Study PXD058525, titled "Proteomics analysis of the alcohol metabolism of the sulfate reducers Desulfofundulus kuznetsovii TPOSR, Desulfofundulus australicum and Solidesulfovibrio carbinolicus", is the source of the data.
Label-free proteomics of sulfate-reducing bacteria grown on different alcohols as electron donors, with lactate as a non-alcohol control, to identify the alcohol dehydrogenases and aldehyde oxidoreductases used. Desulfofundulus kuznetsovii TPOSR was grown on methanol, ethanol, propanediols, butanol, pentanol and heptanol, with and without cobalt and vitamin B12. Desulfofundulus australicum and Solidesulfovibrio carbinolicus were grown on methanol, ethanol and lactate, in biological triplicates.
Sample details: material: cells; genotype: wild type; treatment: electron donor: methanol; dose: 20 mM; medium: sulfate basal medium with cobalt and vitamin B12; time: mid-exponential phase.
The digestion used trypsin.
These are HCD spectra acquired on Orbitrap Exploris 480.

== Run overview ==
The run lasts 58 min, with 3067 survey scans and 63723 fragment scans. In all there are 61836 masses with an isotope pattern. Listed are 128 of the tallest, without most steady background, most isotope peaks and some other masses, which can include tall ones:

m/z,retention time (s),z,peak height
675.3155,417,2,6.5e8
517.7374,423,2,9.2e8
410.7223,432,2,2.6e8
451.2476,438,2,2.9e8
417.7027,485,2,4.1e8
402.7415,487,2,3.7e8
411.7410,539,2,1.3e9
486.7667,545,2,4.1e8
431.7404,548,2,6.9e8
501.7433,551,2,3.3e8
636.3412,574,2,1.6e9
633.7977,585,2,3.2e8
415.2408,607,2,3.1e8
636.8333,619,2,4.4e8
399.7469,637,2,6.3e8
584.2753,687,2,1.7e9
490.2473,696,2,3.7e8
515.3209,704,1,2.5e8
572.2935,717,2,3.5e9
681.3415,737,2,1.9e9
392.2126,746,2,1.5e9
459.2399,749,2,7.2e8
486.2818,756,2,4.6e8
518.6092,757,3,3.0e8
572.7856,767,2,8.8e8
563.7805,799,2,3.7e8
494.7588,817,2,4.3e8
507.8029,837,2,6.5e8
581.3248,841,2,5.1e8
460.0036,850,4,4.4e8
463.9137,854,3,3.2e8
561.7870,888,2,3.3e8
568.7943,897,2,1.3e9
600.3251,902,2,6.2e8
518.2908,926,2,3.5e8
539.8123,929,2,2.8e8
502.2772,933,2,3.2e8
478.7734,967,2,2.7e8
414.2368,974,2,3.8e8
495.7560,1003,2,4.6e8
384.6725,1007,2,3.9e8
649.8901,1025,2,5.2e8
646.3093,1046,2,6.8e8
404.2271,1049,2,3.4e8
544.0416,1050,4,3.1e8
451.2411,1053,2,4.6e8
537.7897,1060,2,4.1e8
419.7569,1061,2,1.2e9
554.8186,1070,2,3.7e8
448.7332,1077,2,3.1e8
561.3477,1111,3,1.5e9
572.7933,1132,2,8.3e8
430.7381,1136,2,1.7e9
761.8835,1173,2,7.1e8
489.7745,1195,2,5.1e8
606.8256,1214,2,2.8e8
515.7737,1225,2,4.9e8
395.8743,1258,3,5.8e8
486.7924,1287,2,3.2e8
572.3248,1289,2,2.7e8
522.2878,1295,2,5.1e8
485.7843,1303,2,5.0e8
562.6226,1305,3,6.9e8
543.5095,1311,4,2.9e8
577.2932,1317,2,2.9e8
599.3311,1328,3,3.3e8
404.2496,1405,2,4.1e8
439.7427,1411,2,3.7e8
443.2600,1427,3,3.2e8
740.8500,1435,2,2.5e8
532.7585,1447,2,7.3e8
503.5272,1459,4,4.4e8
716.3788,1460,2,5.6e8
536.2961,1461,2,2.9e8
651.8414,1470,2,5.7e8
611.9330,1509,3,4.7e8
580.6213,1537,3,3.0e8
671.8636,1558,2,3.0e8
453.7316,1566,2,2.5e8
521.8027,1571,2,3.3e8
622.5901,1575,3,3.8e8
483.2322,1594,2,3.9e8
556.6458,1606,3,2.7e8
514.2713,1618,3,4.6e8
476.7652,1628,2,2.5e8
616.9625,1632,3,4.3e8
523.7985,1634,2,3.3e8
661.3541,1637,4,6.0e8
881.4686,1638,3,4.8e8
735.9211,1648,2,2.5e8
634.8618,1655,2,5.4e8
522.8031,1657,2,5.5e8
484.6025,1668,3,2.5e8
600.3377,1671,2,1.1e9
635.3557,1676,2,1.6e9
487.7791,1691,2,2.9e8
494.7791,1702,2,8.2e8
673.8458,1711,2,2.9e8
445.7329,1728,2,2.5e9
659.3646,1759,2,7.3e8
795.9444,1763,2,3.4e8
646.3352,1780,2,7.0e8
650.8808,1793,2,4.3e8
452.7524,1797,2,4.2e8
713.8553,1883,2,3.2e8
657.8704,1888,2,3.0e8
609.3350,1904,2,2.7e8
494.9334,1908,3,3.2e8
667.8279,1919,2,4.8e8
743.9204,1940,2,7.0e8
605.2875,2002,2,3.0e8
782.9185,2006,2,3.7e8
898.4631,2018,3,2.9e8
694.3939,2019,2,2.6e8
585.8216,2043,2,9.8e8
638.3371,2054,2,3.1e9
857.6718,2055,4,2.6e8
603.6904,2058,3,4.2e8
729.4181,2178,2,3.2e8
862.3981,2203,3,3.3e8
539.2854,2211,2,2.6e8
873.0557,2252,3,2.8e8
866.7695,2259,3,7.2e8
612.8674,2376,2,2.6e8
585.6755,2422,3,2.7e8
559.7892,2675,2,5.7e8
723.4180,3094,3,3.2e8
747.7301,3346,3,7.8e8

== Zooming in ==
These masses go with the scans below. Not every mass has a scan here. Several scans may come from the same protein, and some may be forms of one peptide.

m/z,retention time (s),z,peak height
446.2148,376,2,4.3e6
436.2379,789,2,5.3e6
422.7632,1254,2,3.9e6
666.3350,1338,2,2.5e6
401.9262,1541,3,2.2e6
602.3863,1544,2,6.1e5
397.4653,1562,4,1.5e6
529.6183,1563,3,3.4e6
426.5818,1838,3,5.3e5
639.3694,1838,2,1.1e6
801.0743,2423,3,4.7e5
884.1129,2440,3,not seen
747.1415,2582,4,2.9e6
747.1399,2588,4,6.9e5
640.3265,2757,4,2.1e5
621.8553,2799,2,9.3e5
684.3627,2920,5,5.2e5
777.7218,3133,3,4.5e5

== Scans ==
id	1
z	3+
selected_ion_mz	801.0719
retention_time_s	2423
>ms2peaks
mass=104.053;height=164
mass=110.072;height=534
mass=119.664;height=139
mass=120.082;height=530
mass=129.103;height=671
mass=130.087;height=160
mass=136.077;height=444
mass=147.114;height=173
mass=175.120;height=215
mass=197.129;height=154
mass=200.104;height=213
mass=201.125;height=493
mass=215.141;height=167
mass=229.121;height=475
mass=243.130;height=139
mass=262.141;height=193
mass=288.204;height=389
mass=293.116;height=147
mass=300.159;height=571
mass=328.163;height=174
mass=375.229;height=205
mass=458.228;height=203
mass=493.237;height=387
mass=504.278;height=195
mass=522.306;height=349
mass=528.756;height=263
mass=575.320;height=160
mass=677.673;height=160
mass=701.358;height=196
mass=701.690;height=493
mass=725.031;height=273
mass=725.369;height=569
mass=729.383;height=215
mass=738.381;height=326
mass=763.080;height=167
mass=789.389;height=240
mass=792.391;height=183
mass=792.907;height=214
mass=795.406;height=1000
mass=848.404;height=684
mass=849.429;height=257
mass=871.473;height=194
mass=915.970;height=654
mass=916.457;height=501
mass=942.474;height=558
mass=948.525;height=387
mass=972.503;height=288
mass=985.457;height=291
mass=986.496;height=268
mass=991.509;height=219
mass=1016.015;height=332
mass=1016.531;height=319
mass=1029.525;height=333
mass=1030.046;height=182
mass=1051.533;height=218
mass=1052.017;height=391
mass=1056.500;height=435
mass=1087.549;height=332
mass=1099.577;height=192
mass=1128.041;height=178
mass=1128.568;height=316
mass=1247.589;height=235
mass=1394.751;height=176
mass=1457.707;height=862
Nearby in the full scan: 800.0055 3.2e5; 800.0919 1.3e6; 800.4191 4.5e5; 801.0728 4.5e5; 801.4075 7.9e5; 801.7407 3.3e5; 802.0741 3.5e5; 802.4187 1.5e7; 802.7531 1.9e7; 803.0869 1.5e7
Likeliest peptide: DLAASLGKDVEFVAHGGETELDK
How sure: almost certain, 99%
From: Chemotaxis protein CheA (C3Y92_08815, A0A4P6HMV1, Solidesulfovibrio carbinolicus)
Ion assignments: 795.406 parent-NH3 3+, 848.404 y(8), 129.103 y(1)-H2O, 915.970 y(17) 2+, 300.159 b(3), 110.072 imm. H, 120.082 imm. F, 201.125 a(2), 229.121 b(2), 1056.500 y(10), 493.237 y(9) 2+, 1016.015 y(19) 2+, 985.457 y(9), 972.503 y(18) 2+, 528.756 y(10) 2+, 1051.533 y(20) 2+, 375.229 y(3), 458.228 b(5), 701.358 y(20) 3+, 504.278 y(4), 871.473 b(9), 262.141 y(2), 1099.577 b(11), 1128.041 b(22) 2+, 147.114 y(1), 130.087 y(1)-NH3

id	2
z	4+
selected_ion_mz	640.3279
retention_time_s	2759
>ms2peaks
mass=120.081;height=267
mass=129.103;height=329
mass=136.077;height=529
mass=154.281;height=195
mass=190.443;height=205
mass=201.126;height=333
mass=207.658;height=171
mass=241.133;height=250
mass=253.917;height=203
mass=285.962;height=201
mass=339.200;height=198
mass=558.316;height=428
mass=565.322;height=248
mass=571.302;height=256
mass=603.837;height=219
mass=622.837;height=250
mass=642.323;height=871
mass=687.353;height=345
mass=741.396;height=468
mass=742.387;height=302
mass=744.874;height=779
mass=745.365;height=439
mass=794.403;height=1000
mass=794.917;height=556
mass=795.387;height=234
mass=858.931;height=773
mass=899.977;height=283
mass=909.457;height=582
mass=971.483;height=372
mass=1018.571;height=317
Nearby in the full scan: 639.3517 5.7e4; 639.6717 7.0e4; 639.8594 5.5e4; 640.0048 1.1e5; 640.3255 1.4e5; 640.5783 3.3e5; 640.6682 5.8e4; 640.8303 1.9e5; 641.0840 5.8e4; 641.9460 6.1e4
Likeliest peptide: ARDLDAVTEVDEDLERLTDNLR
How sure: highly likely, 90%
From: Chemotaxis protein CheA (C3Y92_08815, A0A4P6HMV1, Solidesulfovibrio carbinolicus)
Ion assignments: 794.403 y(13) 2+, 642.323 b(6), 744.874 y(12) 2+, 858.931 y(14) 2+, 909.457 y(15) 2+, 741.396 b(7), 971.483 b(9), 687.353 y(11) 2+, 201.126 internal VT, 622.837 y(10) 2+, 565.322 y(9) 2+, 795.387 b(21) 3+

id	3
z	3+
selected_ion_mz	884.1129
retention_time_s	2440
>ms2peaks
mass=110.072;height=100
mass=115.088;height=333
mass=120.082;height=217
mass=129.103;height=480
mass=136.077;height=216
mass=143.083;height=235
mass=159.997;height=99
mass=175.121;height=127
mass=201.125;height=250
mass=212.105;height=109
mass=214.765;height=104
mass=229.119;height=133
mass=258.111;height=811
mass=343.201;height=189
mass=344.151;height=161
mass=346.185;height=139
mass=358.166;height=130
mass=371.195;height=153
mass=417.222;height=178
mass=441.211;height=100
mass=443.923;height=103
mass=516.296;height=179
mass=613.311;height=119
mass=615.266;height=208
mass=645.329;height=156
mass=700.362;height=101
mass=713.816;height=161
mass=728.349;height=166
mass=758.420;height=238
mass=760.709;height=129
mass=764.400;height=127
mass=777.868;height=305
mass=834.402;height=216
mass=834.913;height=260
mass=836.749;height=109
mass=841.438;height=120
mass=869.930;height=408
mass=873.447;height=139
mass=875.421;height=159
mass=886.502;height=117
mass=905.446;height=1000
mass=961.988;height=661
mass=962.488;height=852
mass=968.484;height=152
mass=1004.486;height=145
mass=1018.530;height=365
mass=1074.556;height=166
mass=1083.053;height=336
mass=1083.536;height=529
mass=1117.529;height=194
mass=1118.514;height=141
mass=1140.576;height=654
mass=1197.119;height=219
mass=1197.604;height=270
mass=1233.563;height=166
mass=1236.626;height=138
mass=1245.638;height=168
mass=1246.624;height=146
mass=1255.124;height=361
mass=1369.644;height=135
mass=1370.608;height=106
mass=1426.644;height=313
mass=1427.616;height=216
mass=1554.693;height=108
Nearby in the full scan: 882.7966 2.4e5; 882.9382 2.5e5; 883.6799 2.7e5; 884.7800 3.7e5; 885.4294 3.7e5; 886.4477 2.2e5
Likeliest peptide: AADLDELLAALKGHDDEDLEVAGNR
How sure: almost certain, 99%
From: Chemotaxis protein CheA (C3Y92_08815, A0A4P6HMV1, Solidesulfovibrio carbinolicus)
Ion assignments: 905.446 y(17) 2+, 962.488 y(18) 2+ isotope, 258.111 b(3), 961.988 y(18) 2+, 1140.576 y(21) 2+, 869.930 y(16) 2+, 1018.530 y(19) 2+, 1083.053 y(20) 2+, 115.088 a(2), 1426.644 y(13), 777.868 y(14) 2+, 201.125 internal DL-CO, 758.420 y(7), 143.083 b(2), 1197.119 y(22) 2+, 834.402 y(15) 2+, 615.266 b(6), 1117.529 y(10), 343.201 a(4), 516.296 y(5), 417.222 y(4), 1245.638 y(23)-H2O 2+, 1074.556 y(20)-NH3 2+, 728.349 b(7), 713.816 y(13) 2+, 645.329 y(6), 371.195 b(4), 873.447 y(8), 346.185 y(3), 229.119 internal DL, 358.166 internal LDE, 175.121 y(1), 841.438 b(8), 836.749 y(23) 3+, 110.072 imm. H

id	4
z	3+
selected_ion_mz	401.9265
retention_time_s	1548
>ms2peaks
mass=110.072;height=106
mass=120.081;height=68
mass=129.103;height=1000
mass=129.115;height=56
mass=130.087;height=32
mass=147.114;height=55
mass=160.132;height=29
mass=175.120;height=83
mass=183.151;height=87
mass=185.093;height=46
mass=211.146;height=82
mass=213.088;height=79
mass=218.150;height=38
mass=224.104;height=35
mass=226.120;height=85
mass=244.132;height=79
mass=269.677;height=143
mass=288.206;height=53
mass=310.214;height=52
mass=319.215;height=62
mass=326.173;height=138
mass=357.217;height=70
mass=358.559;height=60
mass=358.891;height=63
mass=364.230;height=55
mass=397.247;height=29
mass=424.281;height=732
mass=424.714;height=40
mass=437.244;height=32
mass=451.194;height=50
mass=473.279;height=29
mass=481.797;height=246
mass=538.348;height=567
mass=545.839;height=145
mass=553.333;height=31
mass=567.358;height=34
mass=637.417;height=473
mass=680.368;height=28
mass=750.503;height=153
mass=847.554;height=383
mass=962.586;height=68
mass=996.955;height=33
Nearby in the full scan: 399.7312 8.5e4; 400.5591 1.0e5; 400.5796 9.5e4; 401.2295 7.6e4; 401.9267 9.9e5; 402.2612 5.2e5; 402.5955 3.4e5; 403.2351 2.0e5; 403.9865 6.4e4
Likeliest peptide: IKDPLVHLLR
How sure: almost certain, 99%
From: Chemotaxis protein CheA (C3Y92_08815, A0A4P6HMV1, Solidesulfovibrio carbinolicus)
Ion assignments: 424.281 y(7) 2+, 538.348 y(4), 637.417 y(5), 847.554 y(7), 481.797 y(8) 2+, 750.503 y(6), 545.839 y(9) 2+, 269.677 y(4) 2+, 326.173 internal DPL, 110.072 imm. H, 183.151 internal PL-CO, 175.120 y(1), 211.146 internal PL, 213.088 internal DP, 244.132 internal KD, 357.217 b(3), 962.586 y(8), 319.215 y(5) 2+, 129.115 imm. R, 364.230 y(9) 3+, 288.206 y(2), 310.214 internal PLV, 185.093 internal DP-CO, 567.358 b(5), 437.244 b(4)-NH3, 473.279 y(8)-NH3 2+

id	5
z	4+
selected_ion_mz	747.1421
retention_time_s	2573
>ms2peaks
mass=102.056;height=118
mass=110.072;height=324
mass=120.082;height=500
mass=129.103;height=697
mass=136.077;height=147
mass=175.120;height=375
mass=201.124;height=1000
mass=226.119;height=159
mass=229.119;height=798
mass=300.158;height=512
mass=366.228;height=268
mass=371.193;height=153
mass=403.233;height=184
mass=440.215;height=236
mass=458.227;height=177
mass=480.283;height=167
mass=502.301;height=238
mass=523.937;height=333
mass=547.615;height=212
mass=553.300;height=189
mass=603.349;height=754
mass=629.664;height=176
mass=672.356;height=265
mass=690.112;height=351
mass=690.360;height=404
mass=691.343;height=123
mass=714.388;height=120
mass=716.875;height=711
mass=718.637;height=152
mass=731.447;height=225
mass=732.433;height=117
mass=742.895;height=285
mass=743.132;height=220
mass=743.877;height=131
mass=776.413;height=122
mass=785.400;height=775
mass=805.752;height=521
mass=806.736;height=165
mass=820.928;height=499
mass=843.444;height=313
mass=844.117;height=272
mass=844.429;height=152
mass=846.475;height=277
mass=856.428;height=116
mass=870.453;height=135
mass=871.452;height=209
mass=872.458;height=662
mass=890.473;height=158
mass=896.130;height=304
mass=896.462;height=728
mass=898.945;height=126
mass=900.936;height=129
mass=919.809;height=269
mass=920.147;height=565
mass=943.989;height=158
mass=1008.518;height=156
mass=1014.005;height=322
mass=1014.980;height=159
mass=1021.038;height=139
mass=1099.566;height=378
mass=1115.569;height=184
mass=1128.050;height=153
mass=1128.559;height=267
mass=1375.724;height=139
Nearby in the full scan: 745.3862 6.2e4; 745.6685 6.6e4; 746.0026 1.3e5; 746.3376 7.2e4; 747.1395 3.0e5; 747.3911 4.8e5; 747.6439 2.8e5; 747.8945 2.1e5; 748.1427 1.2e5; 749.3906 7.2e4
Compared with scan 1, this peptide measures about 584.35 Da heavier. Recurring here: that scan's b(2), b(3), b(5), b(11) and b(22) 2+. Moved by the same mass, divided by the ion's charge: scan 1's y(1) to 731.447 (y(6) here), y(2) to 846.475 (y(7) here), y(9) 2+ to 785.400 (y(14) 2+ here), y(10) 2+ to 820.928 (y(15) 2+ here), y(20) 3+ to 896.130 (y(25) 3+ here).
Likeliest peptide: DLAASLGKDVEFVAHGGETELDKTVIDR
How sure: almost certain, 99%
From: Chemotaxis protein CheA (C3Y92_08815, A0A4P6HMV1, Solidesulfovibrio carbinolicus)
Ion assignments: 201.124 a(2), 229.119 b(2), 785.400 y(14) 2+, 603.349 y(5), 896.462 y(25) 3+ isotope, 716.875 y(13) 2+, 872.458 y(24) 3+, 920.147 y(26) 3+ isotope, 805.752 y(22) 3+, 300.158 b(3), 120.082 imm. F, 820.928 y(15) 2+, 690.360 y(26) 4+ isotope, 1099.566 b(11), 175.120 y(1), 690.112 y(26) 4+, 523.937 y(14) 3+, 110.072 imm. H, 1014.005 b(20) 2+, 843.444 y(23) 3+, 896.130 y(25) 3+, 742.895 parent-NH3 4+, 846.475 y(7), 919.809 y(26) 3+, 366.228 y(6) 2+, 1128.559 b(22) 2+ isotope, 672.356 y(25) 4+, 502.301 y(4), 440.215 b(5)-H2O, 731.447 y(6), 547.615 y(15) 3+, 871.452 b(9), 553.300 b(6)-H2O, 403.233 y(3), 1115.569 y(20) 2+, 458.227 b(5), 629.664 y(17) 3+, 480.283 y(8) 2+, 943.989 y(17) 2+, 1008.518 y(18) 2+, 371.193 b(4), 1128.050 b(22) 2+, 1375.724 y(12), 870.453 y(16) 2+, 898.945 b(18) 2+, 102.056 imm. E

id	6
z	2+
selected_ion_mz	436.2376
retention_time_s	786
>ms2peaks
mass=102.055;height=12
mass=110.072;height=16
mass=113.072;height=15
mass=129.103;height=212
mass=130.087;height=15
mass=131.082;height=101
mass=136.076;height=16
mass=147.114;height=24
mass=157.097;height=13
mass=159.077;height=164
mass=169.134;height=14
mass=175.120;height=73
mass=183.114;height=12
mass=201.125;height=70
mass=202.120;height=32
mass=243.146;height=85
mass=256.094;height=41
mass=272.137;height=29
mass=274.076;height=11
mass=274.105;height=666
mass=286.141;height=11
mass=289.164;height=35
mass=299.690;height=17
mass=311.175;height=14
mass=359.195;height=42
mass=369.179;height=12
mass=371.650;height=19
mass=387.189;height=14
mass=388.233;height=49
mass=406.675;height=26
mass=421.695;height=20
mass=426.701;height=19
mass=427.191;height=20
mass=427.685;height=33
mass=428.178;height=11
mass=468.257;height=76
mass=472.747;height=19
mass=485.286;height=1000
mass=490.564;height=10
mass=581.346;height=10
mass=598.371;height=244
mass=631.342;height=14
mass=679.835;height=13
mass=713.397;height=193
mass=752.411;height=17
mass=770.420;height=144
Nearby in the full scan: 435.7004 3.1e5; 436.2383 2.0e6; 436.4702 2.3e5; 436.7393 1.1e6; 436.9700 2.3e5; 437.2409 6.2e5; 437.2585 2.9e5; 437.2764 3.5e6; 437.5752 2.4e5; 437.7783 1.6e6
Likeliest peptide: TGDLPVNR
How sure: almost certain, 99%
From: Chemotaxis protein CheA (C3Y92_08815, A0A4P6HMV1, Solidesulfovibrio carbinolicus)
Ion assignments: 485.286 y(4), 274.105 b(3), 598.371 y(5), 713.397 y(6), 159.077 b(2), 770.420 y(7), 131.082 a(2), 243.146 y(4) 2+, 468.257 y(4)-NH3, 175.120 y(1), 388.233 y(3), 359.195 a(4), 256.094 b(3)-H2O, 289.164 y(2), 272.137 y(2)-NH3, 299.690 y(5) 2+, 752.411 y(7)-H2O, 387.189 b(4), 311.175 internal PVN, 369.179 b(4)-H2O, 286.141 internal GDL, 581.346 y(5)-NH3

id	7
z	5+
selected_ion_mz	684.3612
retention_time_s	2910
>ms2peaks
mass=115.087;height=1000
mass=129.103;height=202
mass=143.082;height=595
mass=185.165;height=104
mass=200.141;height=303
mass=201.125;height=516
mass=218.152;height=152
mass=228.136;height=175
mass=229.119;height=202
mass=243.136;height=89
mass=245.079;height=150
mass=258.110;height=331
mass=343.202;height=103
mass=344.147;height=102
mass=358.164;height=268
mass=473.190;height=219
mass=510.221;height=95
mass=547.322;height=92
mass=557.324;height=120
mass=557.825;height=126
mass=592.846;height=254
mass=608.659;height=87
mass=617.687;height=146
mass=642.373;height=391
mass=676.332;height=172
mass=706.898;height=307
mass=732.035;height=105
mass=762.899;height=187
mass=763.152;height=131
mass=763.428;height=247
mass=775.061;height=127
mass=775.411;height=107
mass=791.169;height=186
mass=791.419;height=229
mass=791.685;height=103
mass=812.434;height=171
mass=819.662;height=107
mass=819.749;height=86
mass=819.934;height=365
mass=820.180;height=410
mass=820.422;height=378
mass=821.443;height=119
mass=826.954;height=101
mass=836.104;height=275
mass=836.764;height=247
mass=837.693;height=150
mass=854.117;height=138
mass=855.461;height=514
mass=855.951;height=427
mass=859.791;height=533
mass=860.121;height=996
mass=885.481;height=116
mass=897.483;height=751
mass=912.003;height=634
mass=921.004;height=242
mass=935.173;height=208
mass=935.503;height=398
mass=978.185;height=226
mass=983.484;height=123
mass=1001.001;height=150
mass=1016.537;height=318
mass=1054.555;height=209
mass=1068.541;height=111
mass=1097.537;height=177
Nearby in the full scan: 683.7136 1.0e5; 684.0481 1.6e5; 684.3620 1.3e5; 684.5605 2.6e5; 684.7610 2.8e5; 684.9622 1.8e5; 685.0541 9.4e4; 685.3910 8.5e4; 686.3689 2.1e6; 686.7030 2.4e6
Against scan 3, this peptide measures about 767.45 Da heavier. Shared peaks include scan 3's b(2) and b(3). Shifted by that mass, divided by the ion's charge: that scan's y(13) 2+ to 1097.537 (y(21) 2+ here).
Likeliest peptide: AADLDELLAALKGHDDEDLEVAGNRLEAALAAK
How sure: almost certain, 99%
From: Chemotaxis protein CheA (C3Y92_08815, A0A4P6HMV1, Solidesulfovibrio carbinolicus)
Ion assignments: 115.087 a(2), 860.121 y(25) 3+ isotope, 897.483 y(26) 3+, 143.082 b(2), 859.791 y(25) 3+, 201.125 y(2)-NH3, 935.503 y(27) 3+ isotope, 642.373 y(13) 2+, 258.110 b(3), 1016.537 y(29) 3+, 706.898 y(14) 2+, 200.141 y(2)-H2O, 836.104 y(24) 3+, 358.164 internal LDE, 592.846 y(12) 2+, 763.428 y(15) 2+, 978.185 y(28) 3+, 473.190 internal DLDE, 935.173 y(27) 3+, 229.119 internal DL, 129.103 y(1)-H2O, 1097.537 y(21) 2+, 228.136 internal VAG, 812.434 y(23) 3+, 218.152 y(2), 245.079 internal DE, 557.825 y(11) 2+ isotope, 557.324 y(11) 2+, 885.481 y(17) 2+, 732.035 y(21) 3+, 344.147 internal DLD, 243.136 internal EL

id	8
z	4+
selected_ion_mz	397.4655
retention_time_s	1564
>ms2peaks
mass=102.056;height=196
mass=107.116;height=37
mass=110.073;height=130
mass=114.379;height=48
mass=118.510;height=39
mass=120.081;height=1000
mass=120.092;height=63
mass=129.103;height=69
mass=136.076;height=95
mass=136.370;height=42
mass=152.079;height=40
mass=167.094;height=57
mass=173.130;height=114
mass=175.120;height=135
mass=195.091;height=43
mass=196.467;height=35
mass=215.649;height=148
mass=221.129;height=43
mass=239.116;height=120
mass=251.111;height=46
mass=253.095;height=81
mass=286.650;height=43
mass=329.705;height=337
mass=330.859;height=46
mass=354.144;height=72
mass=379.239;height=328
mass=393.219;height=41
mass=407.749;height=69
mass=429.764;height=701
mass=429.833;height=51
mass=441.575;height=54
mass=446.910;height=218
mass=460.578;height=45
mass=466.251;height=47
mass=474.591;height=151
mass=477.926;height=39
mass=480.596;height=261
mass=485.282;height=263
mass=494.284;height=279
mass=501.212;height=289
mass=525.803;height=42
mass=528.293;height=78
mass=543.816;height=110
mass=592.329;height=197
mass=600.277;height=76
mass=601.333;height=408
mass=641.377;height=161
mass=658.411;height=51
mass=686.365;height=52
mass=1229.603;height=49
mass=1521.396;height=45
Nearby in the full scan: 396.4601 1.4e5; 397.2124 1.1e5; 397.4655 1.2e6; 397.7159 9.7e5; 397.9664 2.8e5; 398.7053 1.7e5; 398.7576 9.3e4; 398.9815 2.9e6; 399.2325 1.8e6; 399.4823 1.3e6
Likeliest peptide: FTHDVETVLDRVR
How sure: almost certain, 99%
From: Chemotaxis protein CheA (C3Y92_08815, A0A4P6HMV1, Solidesulfovibrio carbinolicus)
Ion assignments: 120.081 imm. F, 429.764 y(7) 2+, 601.333 y(10) 2+, 329.705 y(5) 2+, 379.239 y(6) 2+, 501.212 b(4), 494.284 y(8) 2+, 485.282 y(8)-H2O 2+, 480.596 y(12) 3+, 446.910 y(11) 3+, 592.329 y(10)-H2O 2+, 102.056 imm. E, 641.377 y(5)-NH3, 215.649 y(3) 2+, 175.120 y(1), 110.073 imm. H, 239.116 internal TH, 543.816 y(9) 2+, 253.095 internal HD, 528.293 y(4)-NH3, 600.277 b(5), 354.144 internal THD, 251.111 b(4) 2+, 221.129 a(2)

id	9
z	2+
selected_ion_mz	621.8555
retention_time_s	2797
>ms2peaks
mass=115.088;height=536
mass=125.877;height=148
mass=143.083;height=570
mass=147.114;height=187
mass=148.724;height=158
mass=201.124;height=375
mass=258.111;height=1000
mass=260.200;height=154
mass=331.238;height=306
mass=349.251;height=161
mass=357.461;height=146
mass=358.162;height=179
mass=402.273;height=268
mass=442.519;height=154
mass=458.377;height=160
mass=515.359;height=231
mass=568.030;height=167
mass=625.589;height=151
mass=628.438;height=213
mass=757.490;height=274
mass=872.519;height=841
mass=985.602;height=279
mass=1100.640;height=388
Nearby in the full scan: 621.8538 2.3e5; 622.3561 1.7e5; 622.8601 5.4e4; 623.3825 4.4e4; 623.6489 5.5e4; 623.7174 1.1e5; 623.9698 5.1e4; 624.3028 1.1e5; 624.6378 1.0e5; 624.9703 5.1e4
Likeliest peptide: AADLDELLAALK
How sure: almost certain, 99%
From: Chemotaxis protein CheA (C3Y92_08815, A0A4P6HMV1, Solidesulfovibrio carbinolicus)
Ion assignments: 258.111 b(3), 872.519 y(8), 143.083 b(2), 115.088 a(2), 1100.640 y(10), 331.238 y(3), 985.602 y(9), 757.490 y(7), 402.273 y(4), 515.359 y(5), 628.438 y(6), 147.114 y(1), 358.162 internal LDE, 260.200 y(2)

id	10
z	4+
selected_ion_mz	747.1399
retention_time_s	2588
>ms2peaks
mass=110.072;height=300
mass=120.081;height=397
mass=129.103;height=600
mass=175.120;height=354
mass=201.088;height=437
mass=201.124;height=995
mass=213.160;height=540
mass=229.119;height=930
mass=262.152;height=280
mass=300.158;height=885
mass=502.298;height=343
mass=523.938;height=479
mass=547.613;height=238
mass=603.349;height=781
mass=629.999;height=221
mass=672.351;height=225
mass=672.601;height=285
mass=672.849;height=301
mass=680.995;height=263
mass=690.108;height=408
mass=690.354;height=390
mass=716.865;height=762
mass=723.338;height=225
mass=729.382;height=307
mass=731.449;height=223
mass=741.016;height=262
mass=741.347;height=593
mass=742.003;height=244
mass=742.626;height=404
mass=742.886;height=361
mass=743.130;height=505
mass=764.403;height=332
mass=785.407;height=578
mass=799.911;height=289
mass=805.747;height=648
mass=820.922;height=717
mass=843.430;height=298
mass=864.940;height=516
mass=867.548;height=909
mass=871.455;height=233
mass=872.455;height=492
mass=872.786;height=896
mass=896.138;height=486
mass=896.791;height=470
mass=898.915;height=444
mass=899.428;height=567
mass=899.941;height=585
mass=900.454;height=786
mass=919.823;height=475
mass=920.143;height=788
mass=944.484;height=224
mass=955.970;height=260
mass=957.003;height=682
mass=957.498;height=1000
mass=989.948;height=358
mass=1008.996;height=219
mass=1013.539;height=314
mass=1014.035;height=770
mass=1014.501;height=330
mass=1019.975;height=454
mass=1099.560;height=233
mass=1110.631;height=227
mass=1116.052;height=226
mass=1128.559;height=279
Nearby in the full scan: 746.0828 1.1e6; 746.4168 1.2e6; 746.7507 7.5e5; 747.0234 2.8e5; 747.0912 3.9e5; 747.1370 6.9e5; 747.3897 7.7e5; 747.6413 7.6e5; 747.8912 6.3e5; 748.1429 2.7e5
Same precursor as scan 5 and at about the same time. The peaks in common include that scan's y(15) 3+, y(22) 3+, y(23) 3+, y(24) 3+, y(25) 3+, y(25) 4+, y(26) 3+ and y(26) 4+.
Likeliest peptide: DLAASLGKDVEFVAHGGETELDKTVIDR
How sure: almost certain, 99%
From: Chemotaxis protein CheA (C3Y92_08815, A0A4P6HMV1, Solidesulfovibrio carbinolicus)
Ion assignments: 957.498 y(27) 3+, 201.124 a(2), 229.119 b(2), 872.786 y(24) 3+ isotope, 300.158 b(3), 603.349 y(5), 716.865 y(13) 2+, 820.922 y(15) 2+, 805.747 y(22) 3+, 785.407 y(14) 2+, 213.160 internal VI, 872.455 y(24) 3+, 896.138 y(25) 3+, 523.938 y(14) 3+, 919.823 y(26) 3+, 690.108 y(26) 4+, 742.626 parent-H2O 4+, 120.081 imm. F, 690.354 y(26) 4+ isotope, 742.886 parent-NH3 4+, 175.120 y(1), 502.298 y(4), 672.849 y(25) 4+ 2nd isotope, 110.072 imm. H, 843.430 y(23) 3+, 672.601 y(25) 4+ isotope, 547.613 y(15) 3+, 1099.560 b(11), 871.455 b(9), 672.351 y(25) 4+, 731.449 y(6)

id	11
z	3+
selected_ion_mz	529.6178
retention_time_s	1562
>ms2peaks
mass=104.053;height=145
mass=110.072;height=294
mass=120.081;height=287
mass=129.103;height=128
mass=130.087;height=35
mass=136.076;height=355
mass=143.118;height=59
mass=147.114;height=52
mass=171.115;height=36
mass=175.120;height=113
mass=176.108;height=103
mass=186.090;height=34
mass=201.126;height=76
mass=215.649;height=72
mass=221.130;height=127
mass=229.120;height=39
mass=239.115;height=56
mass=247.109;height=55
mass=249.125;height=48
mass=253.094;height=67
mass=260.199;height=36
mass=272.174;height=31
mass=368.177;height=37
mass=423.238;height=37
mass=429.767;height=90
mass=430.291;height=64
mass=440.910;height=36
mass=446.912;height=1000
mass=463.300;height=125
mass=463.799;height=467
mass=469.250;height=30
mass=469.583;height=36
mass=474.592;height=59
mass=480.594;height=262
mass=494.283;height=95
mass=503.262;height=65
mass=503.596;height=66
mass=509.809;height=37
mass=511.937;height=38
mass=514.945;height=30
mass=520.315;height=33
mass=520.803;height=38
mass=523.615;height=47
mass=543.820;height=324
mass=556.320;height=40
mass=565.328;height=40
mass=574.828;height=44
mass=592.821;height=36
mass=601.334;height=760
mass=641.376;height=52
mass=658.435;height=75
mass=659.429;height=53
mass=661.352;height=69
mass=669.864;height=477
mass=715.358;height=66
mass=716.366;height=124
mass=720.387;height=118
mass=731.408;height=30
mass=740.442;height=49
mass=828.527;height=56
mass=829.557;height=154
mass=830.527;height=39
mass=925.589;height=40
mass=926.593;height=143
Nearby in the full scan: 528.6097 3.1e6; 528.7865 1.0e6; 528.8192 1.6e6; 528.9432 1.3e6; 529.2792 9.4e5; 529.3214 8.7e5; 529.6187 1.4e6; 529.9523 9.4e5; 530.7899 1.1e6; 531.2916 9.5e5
The same neutral mass as scan 8, in a different charge state and at about the same time. Shared peaks include that scan's y(1), y(3) 2+, y(7) 2+, y(8) 2+, y(9) 2+, y(10) 2+, y(11) 3+ and y(12) 3+.
Likeliest peptide: FTHDVETVLDRVR
How sure: almost certain, 99%
From: Chemotaxis protein CheA (C3Y92_08815, A0A4P6HMV1, Solidesulfovibrio carbinolicus)
Ion assignments: 446.912 y(11) 3+, 601.334 y(10) 2+, 669.864 y(11) 2+, 543.820 y(9) 2+, 110.072 imm. H, 120.081 imm. F, 480.594 y(12) 3+, 221.130 a(2), 720.387 y(12) 2+, 175.120 y(1), 494.283 y(8) 2+, 429.767 y(7) 2+, 201.126 internal TV, 215.649 y(3) 2+, 661.352 y(11)-NH3 2+, 253.094 internal HD, 430.291 y(3), 239.115 internal TH, 641.376 y(5)-NH3, 740.442 y(6)-NH3, 249.125 b(2), 523.615 parent-H2O 3+, 229.120 internal VE, 368.177 b(3)-H2O, 592.821 y(10)-NH3 2+

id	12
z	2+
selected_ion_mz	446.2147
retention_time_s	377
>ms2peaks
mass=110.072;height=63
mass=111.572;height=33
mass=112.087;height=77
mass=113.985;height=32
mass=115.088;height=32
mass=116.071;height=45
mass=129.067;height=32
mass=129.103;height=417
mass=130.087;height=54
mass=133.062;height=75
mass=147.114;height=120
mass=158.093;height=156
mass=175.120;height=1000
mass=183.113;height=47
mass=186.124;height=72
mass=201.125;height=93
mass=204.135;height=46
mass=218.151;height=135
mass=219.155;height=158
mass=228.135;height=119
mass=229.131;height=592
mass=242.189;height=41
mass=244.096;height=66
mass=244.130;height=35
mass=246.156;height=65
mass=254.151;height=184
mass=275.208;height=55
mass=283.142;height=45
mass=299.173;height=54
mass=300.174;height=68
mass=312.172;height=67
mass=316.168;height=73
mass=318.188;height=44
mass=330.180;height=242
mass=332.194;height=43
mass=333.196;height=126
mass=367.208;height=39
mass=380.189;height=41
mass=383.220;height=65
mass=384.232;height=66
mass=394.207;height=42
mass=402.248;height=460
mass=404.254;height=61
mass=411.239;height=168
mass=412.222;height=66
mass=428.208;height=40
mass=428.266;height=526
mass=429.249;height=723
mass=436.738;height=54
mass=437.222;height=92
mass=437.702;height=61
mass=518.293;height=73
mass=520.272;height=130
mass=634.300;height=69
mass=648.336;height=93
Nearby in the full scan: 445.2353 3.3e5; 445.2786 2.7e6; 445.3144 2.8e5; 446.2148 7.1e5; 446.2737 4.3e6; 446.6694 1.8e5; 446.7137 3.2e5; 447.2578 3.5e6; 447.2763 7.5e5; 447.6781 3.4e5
Likeliest peptide: DQQHAHR
How sure: more likely than not, 70%
From: Chemotaxis protein CheA (C3Y92_08815, A0A4P6HMV1, Solidesulfovibrio carbinolicus), if the peptide is right
Ion assignments: 175.120 y(1), 158.093 y(1)-NH3, 520.272 y(4), 648.336 y(5), 112.087 imm. R-NH3, 312.172 y(2), 244.096 b(2), 383.220 y(3), 110.072 imm. H, 437.702 parent-NH3 2+, 380.189 y(6)-NH3 2+

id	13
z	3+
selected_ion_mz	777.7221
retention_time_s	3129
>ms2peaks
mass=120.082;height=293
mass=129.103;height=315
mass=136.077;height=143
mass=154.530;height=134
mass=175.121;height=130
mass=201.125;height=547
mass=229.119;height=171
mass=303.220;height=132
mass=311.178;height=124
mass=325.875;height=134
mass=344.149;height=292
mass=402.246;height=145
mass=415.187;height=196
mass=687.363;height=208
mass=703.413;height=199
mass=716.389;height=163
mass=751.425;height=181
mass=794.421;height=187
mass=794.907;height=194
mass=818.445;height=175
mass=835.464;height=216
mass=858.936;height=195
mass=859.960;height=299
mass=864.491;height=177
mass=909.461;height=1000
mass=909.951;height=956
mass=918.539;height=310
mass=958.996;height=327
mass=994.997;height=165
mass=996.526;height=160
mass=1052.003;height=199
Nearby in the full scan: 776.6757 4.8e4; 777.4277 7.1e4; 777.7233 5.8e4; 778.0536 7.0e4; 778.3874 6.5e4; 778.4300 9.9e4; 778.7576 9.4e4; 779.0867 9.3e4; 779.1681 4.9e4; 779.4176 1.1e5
Compared with scan 2, this peptide measures about 227.14 Da lighter. Recurring here: that scan's y(11) 2+, y(13) 2+, y(14) 2+ and y(15) 2+. Moved by the same mass: that scan's b(6) to 415.187 (b(4) here).
Likeliest peptide: DLDAVTEVDEDLERLTDNLR
How sure: highly likely, 90%
From: Chemotaxis protein CheA (C3Y92_08815, A0A4P6HMV1, Solidesulfovibrio carbinolicus)
Ion assignments: 909.461 y(15) 2+, 201.125 a(2), 958.996 y(16) 2+, 344.149 b(3), 687.363 y(11) 2+, 1052.003 y(18) 2+, 415.187 b(4), 858.936 y(14) 2+, 794.421 y(13) 2+, 229.119 b(2), 402.246 y(3), 175.121 y(1)

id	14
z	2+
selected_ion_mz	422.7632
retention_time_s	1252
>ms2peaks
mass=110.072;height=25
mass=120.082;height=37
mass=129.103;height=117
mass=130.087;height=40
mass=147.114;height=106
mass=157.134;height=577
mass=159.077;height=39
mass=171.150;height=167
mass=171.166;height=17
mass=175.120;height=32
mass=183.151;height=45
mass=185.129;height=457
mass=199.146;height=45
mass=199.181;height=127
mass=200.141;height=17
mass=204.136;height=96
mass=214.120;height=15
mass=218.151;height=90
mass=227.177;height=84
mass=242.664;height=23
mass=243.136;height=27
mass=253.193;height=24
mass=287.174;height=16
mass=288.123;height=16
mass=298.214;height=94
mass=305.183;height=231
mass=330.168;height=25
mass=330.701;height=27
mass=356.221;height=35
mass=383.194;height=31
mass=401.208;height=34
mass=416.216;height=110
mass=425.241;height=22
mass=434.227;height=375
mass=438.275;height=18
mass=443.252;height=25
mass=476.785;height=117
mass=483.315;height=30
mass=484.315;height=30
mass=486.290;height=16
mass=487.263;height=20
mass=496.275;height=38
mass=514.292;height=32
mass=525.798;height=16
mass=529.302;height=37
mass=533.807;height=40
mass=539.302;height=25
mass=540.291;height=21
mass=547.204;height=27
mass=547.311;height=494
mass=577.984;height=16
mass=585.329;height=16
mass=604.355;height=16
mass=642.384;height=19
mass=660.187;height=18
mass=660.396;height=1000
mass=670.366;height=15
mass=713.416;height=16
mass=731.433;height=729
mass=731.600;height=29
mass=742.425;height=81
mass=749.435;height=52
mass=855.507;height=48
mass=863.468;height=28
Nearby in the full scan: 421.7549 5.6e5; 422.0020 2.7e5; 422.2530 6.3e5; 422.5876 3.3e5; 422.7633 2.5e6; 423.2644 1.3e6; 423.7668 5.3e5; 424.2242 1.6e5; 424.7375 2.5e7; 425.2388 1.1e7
Likeliest peptide: LALIESAK
How sure: almost certain, 99%
From: Chemotaxis protein CheA (C3Y92_08815, A0A4P6HMV1, Solidesulfovibrio carbinolicus)
Ion assignments: 660.396 y(6), 731.433 y(7), 157.134 a(2), 547.311 y(5), 185.129 b(2), 434.227 y(4), 305.183 y(3), 199.181 internal LI-CO, 129.103 y(1)-H2O, 416.216 y(4)-H2O, 147.114 y(1), 298.214 b(3), 218.151 y(2), 227.177 internal LI, 130.087 y(1)-NH3, 159.077 internal SA, 529.302 y(5)-H2O, 356.221 internal LIE, 401.208 internal IESA, 243.136 internal IE, 330.701 y(6) 2+, 330.168 internal IES, 443.252 internal LIES, 642.384 y(6)-H2O, 200.141 y(2)-H2O, 713.416 y(7)-H2O, 288.123 internal ESA, 287.174 y(3)-H2O

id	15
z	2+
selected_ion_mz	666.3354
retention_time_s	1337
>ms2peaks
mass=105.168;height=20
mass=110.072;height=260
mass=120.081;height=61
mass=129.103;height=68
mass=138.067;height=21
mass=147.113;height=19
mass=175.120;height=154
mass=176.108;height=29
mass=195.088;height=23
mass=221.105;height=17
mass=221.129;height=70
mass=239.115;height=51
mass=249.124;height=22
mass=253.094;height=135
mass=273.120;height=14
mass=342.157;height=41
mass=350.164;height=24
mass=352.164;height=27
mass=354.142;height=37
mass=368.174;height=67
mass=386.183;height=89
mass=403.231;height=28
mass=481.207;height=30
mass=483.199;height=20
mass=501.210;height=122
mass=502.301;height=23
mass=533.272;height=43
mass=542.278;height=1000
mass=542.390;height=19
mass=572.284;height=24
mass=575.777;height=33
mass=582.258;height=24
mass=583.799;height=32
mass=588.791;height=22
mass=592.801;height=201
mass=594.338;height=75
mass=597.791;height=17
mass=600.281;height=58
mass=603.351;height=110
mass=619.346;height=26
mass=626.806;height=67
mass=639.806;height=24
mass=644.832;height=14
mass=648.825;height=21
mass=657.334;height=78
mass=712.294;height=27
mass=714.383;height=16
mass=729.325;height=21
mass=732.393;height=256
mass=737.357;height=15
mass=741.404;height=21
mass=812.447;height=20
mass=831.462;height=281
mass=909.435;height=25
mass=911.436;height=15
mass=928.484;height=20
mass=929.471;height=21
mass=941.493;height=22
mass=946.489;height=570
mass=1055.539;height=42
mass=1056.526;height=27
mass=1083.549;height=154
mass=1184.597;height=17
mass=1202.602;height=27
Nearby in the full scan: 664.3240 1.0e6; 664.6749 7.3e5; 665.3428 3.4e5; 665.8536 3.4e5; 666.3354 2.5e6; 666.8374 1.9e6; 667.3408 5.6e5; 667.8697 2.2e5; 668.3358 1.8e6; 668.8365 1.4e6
Relative to scan 11, the neutral mass is about 255.18 Da lighter. Shared peaks include that scan's b(2) and y(1). Shifted by that mass, divided by the ion's charge: that scan's y(11) 2+ to 542.278 (y(9) 2+ here), y(12) 2+ to 592.801 (y(10) 2+ here).
Likeliest peptide: FTHDVETVLDR
How sure: almost certain, 99%
From: Chemotaxis protein CheA (C3Y92_08815, A0A4P6HMV1, Solidesulfovibrio carbinolicus)
Ion assignments: 542.278 y(9) 2+, 946.489 y(8), 831.462 y(7), 110.072 imm. H, 732.393 y(6), 592.801 y(10) 2+, 175.120 y(1), 1083.549 y(9), 253.094 internal HD, 501.210 b(4), 603.351 y(5), 386.183 b(3), 657.334 parent-H2O 2+, 221.129 a(2), 368.174 b(3)-H2O, 120.081 imm. F, 600.281 b(5), 239.115 internal TH, 533.272 y(9)-H2O 2+, 354.142 internal THD, 583.799 y(10)-H2O 2+, 481.207 internal HDVE, 403.231 y(3), 352.164 internal HDV, 572.284 a(5), 502.301 y(4), 249.124 b(2), 929.471 y(8)-NH3, 729.325 b(6), 928.484 y(8)-H2O, 483.199 b(4)-H2O, 1184.597 y(10), 221.105 internal TH-H2O, 714.383 y(6)-H2O, 911.436 b(8)-H2O, 273.120 y(2)-NH3
Likely interfering peptide: KFNEAFPPGPAR [z=2] - 594.338 y(6), 741.404 y(7), 812.447 y(8), 941.493 y(9), 1055.539 y(10), 1202.602 y(11)

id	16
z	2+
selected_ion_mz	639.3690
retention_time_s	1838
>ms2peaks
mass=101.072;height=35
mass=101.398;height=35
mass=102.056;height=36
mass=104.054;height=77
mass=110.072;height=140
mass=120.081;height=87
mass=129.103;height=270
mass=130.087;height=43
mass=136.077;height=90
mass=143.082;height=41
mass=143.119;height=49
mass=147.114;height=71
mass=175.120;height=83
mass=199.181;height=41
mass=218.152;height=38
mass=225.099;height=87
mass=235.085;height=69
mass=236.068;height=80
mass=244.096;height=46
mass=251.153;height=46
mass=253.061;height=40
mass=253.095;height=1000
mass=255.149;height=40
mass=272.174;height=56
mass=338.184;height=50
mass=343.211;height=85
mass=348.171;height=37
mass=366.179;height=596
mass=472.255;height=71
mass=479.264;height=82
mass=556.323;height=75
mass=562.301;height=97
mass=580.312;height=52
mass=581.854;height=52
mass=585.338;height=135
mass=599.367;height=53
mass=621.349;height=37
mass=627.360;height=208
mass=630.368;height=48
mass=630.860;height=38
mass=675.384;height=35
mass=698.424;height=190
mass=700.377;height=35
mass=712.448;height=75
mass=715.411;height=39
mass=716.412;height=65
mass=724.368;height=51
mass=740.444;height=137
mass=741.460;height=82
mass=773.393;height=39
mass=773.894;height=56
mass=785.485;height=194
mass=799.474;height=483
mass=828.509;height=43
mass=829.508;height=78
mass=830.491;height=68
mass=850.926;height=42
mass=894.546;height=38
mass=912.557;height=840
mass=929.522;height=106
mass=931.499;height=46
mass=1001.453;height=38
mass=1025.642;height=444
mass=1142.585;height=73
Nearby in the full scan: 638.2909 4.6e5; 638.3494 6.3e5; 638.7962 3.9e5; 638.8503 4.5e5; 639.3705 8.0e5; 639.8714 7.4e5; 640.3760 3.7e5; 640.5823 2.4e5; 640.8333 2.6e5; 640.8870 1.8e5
Likeliest peptide: DHILTLLEAPR
How sure: almost certain, 99%
From: Chemotaxis protein CheA (C3Y92_08815, A0A4P6HMV1, Solidesulfovibrio carbinolicus)
Ion assignments: 253.095 b(2), 912.557 y(8), 366.179 b(3), 799.474 y(7), 1025.642 y(9), 698.424 y(6), 110.072 imm. H, 585.338 y(5), 562.301 b(5)-H2O, 225.099 a(2), 343.211 y(3), 175.120 y(1), 479.264 b(4), 472.255 y(4), 235.085 b(2)-H2O, 272.174 y(2), 581.854 y(10) 2+, 580.312 b(5), 338.184 a(3), 630.368 parent-H2O 2+, 251.153 internal HI, 255.149 y(2)-NH3, 630.860 parent-NH3 2+, 894.546 y(8)-H2O, 348.171 b(3)-H2O, 102.056 imm. E, 675.384 b(6)-H2O
Likely interfering peptide: RAGVTAAIIGQDAVYHPQLMEIAK [z=4] - 147.114 y(1), 218.152 y(2), 556.323 b(6), 627.360 b(7), 740.444 b(8), 929.522 y(8)

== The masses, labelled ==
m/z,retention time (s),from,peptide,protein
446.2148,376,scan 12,DQQHAHR (uncertain),"Chemotaxis protein CheA (A0A4P6HMV1), if the peptide is right"
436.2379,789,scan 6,TGDLPVNR,Chemotaxis protein CheA (A0A4P6HMV1)
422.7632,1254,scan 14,LALIESAK,Chemotaxis protein CheA (A0A4P6HMV1)
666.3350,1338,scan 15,FTHDVETVLDR,Chemotaxis protein CheA (A0A4P6HMV1)
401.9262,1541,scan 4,IKDPLVHLLR,Chemotaxis protein CheA (A0A4P6HMV1)
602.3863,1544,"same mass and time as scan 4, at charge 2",IKDPLVHLLR,Chemotaxis protein CheA (A0A4P6HMV1)
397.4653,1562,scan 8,FTHDVETVLDRVR,Chemotaxis protein CheA (A0A4P6HMV1)
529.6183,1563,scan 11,FTHDVETVLDRVR,Chemotaxis protein CheA (A0A4P6HMV1)
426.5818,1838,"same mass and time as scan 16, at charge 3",DHILTLLEAPR,Chemotaxis protein CheA (A0A4P6HMV1)
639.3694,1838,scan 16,DHILTLLEAPR,Chemotaxis protein CheA (A0A4P6HMV1)
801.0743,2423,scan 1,DLAASLGKDVEFVAHGGETELDK,Chemotaxis protein CheA (A0A4P6HMV1)
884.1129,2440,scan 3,AADLDELLAALKGHDDEDLEVAGNR,Chemotaxis protein CheA (A0A4P6HMV1)
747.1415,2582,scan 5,DLAASLGKDVEFVAHGGETELDKTVIDR,Chemotaxis protein CheA (A0A4P6HMV1)
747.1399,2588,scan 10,DLAASLGKDVEFVAHGGETELDKTVIDR,Chemotaxis protein CheA (A0A4P6HMV1)
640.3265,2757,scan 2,ARDLDAVTEVDEDLERLTDNLR,Chemotaxis protein CheA (A0A4P6HMV1)
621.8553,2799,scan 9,AADLDELLAALK,Chemotaxis protein CheA (A0A4P6HMV1)
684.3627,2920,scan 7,AADLDELLAALKGHDDEDLEVAGNRLEAALAAK,Chemotaxis protein CheA (A0A4P6HMV1)
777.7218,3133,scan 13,DLDAVTEVDEDLERLTDNLR,Chemotaxis protein CheA (A0A4P6HMV1)

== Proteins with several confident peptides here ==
- Scans 1, 2, 3, 4, 5, 6, 7, 8, 9, 10, 11, 13, 14, 15 and 16: 13 peptides of Chemotaxis protein CheA (C3Y92_08815, A0A4P6HMV1, Solidesulfovibrio carbinolicus). These scans cover residues 64-84, 95-105, 260-300, 356-377 and 401-438 of its 718 residues. Scan 12 may belong here too.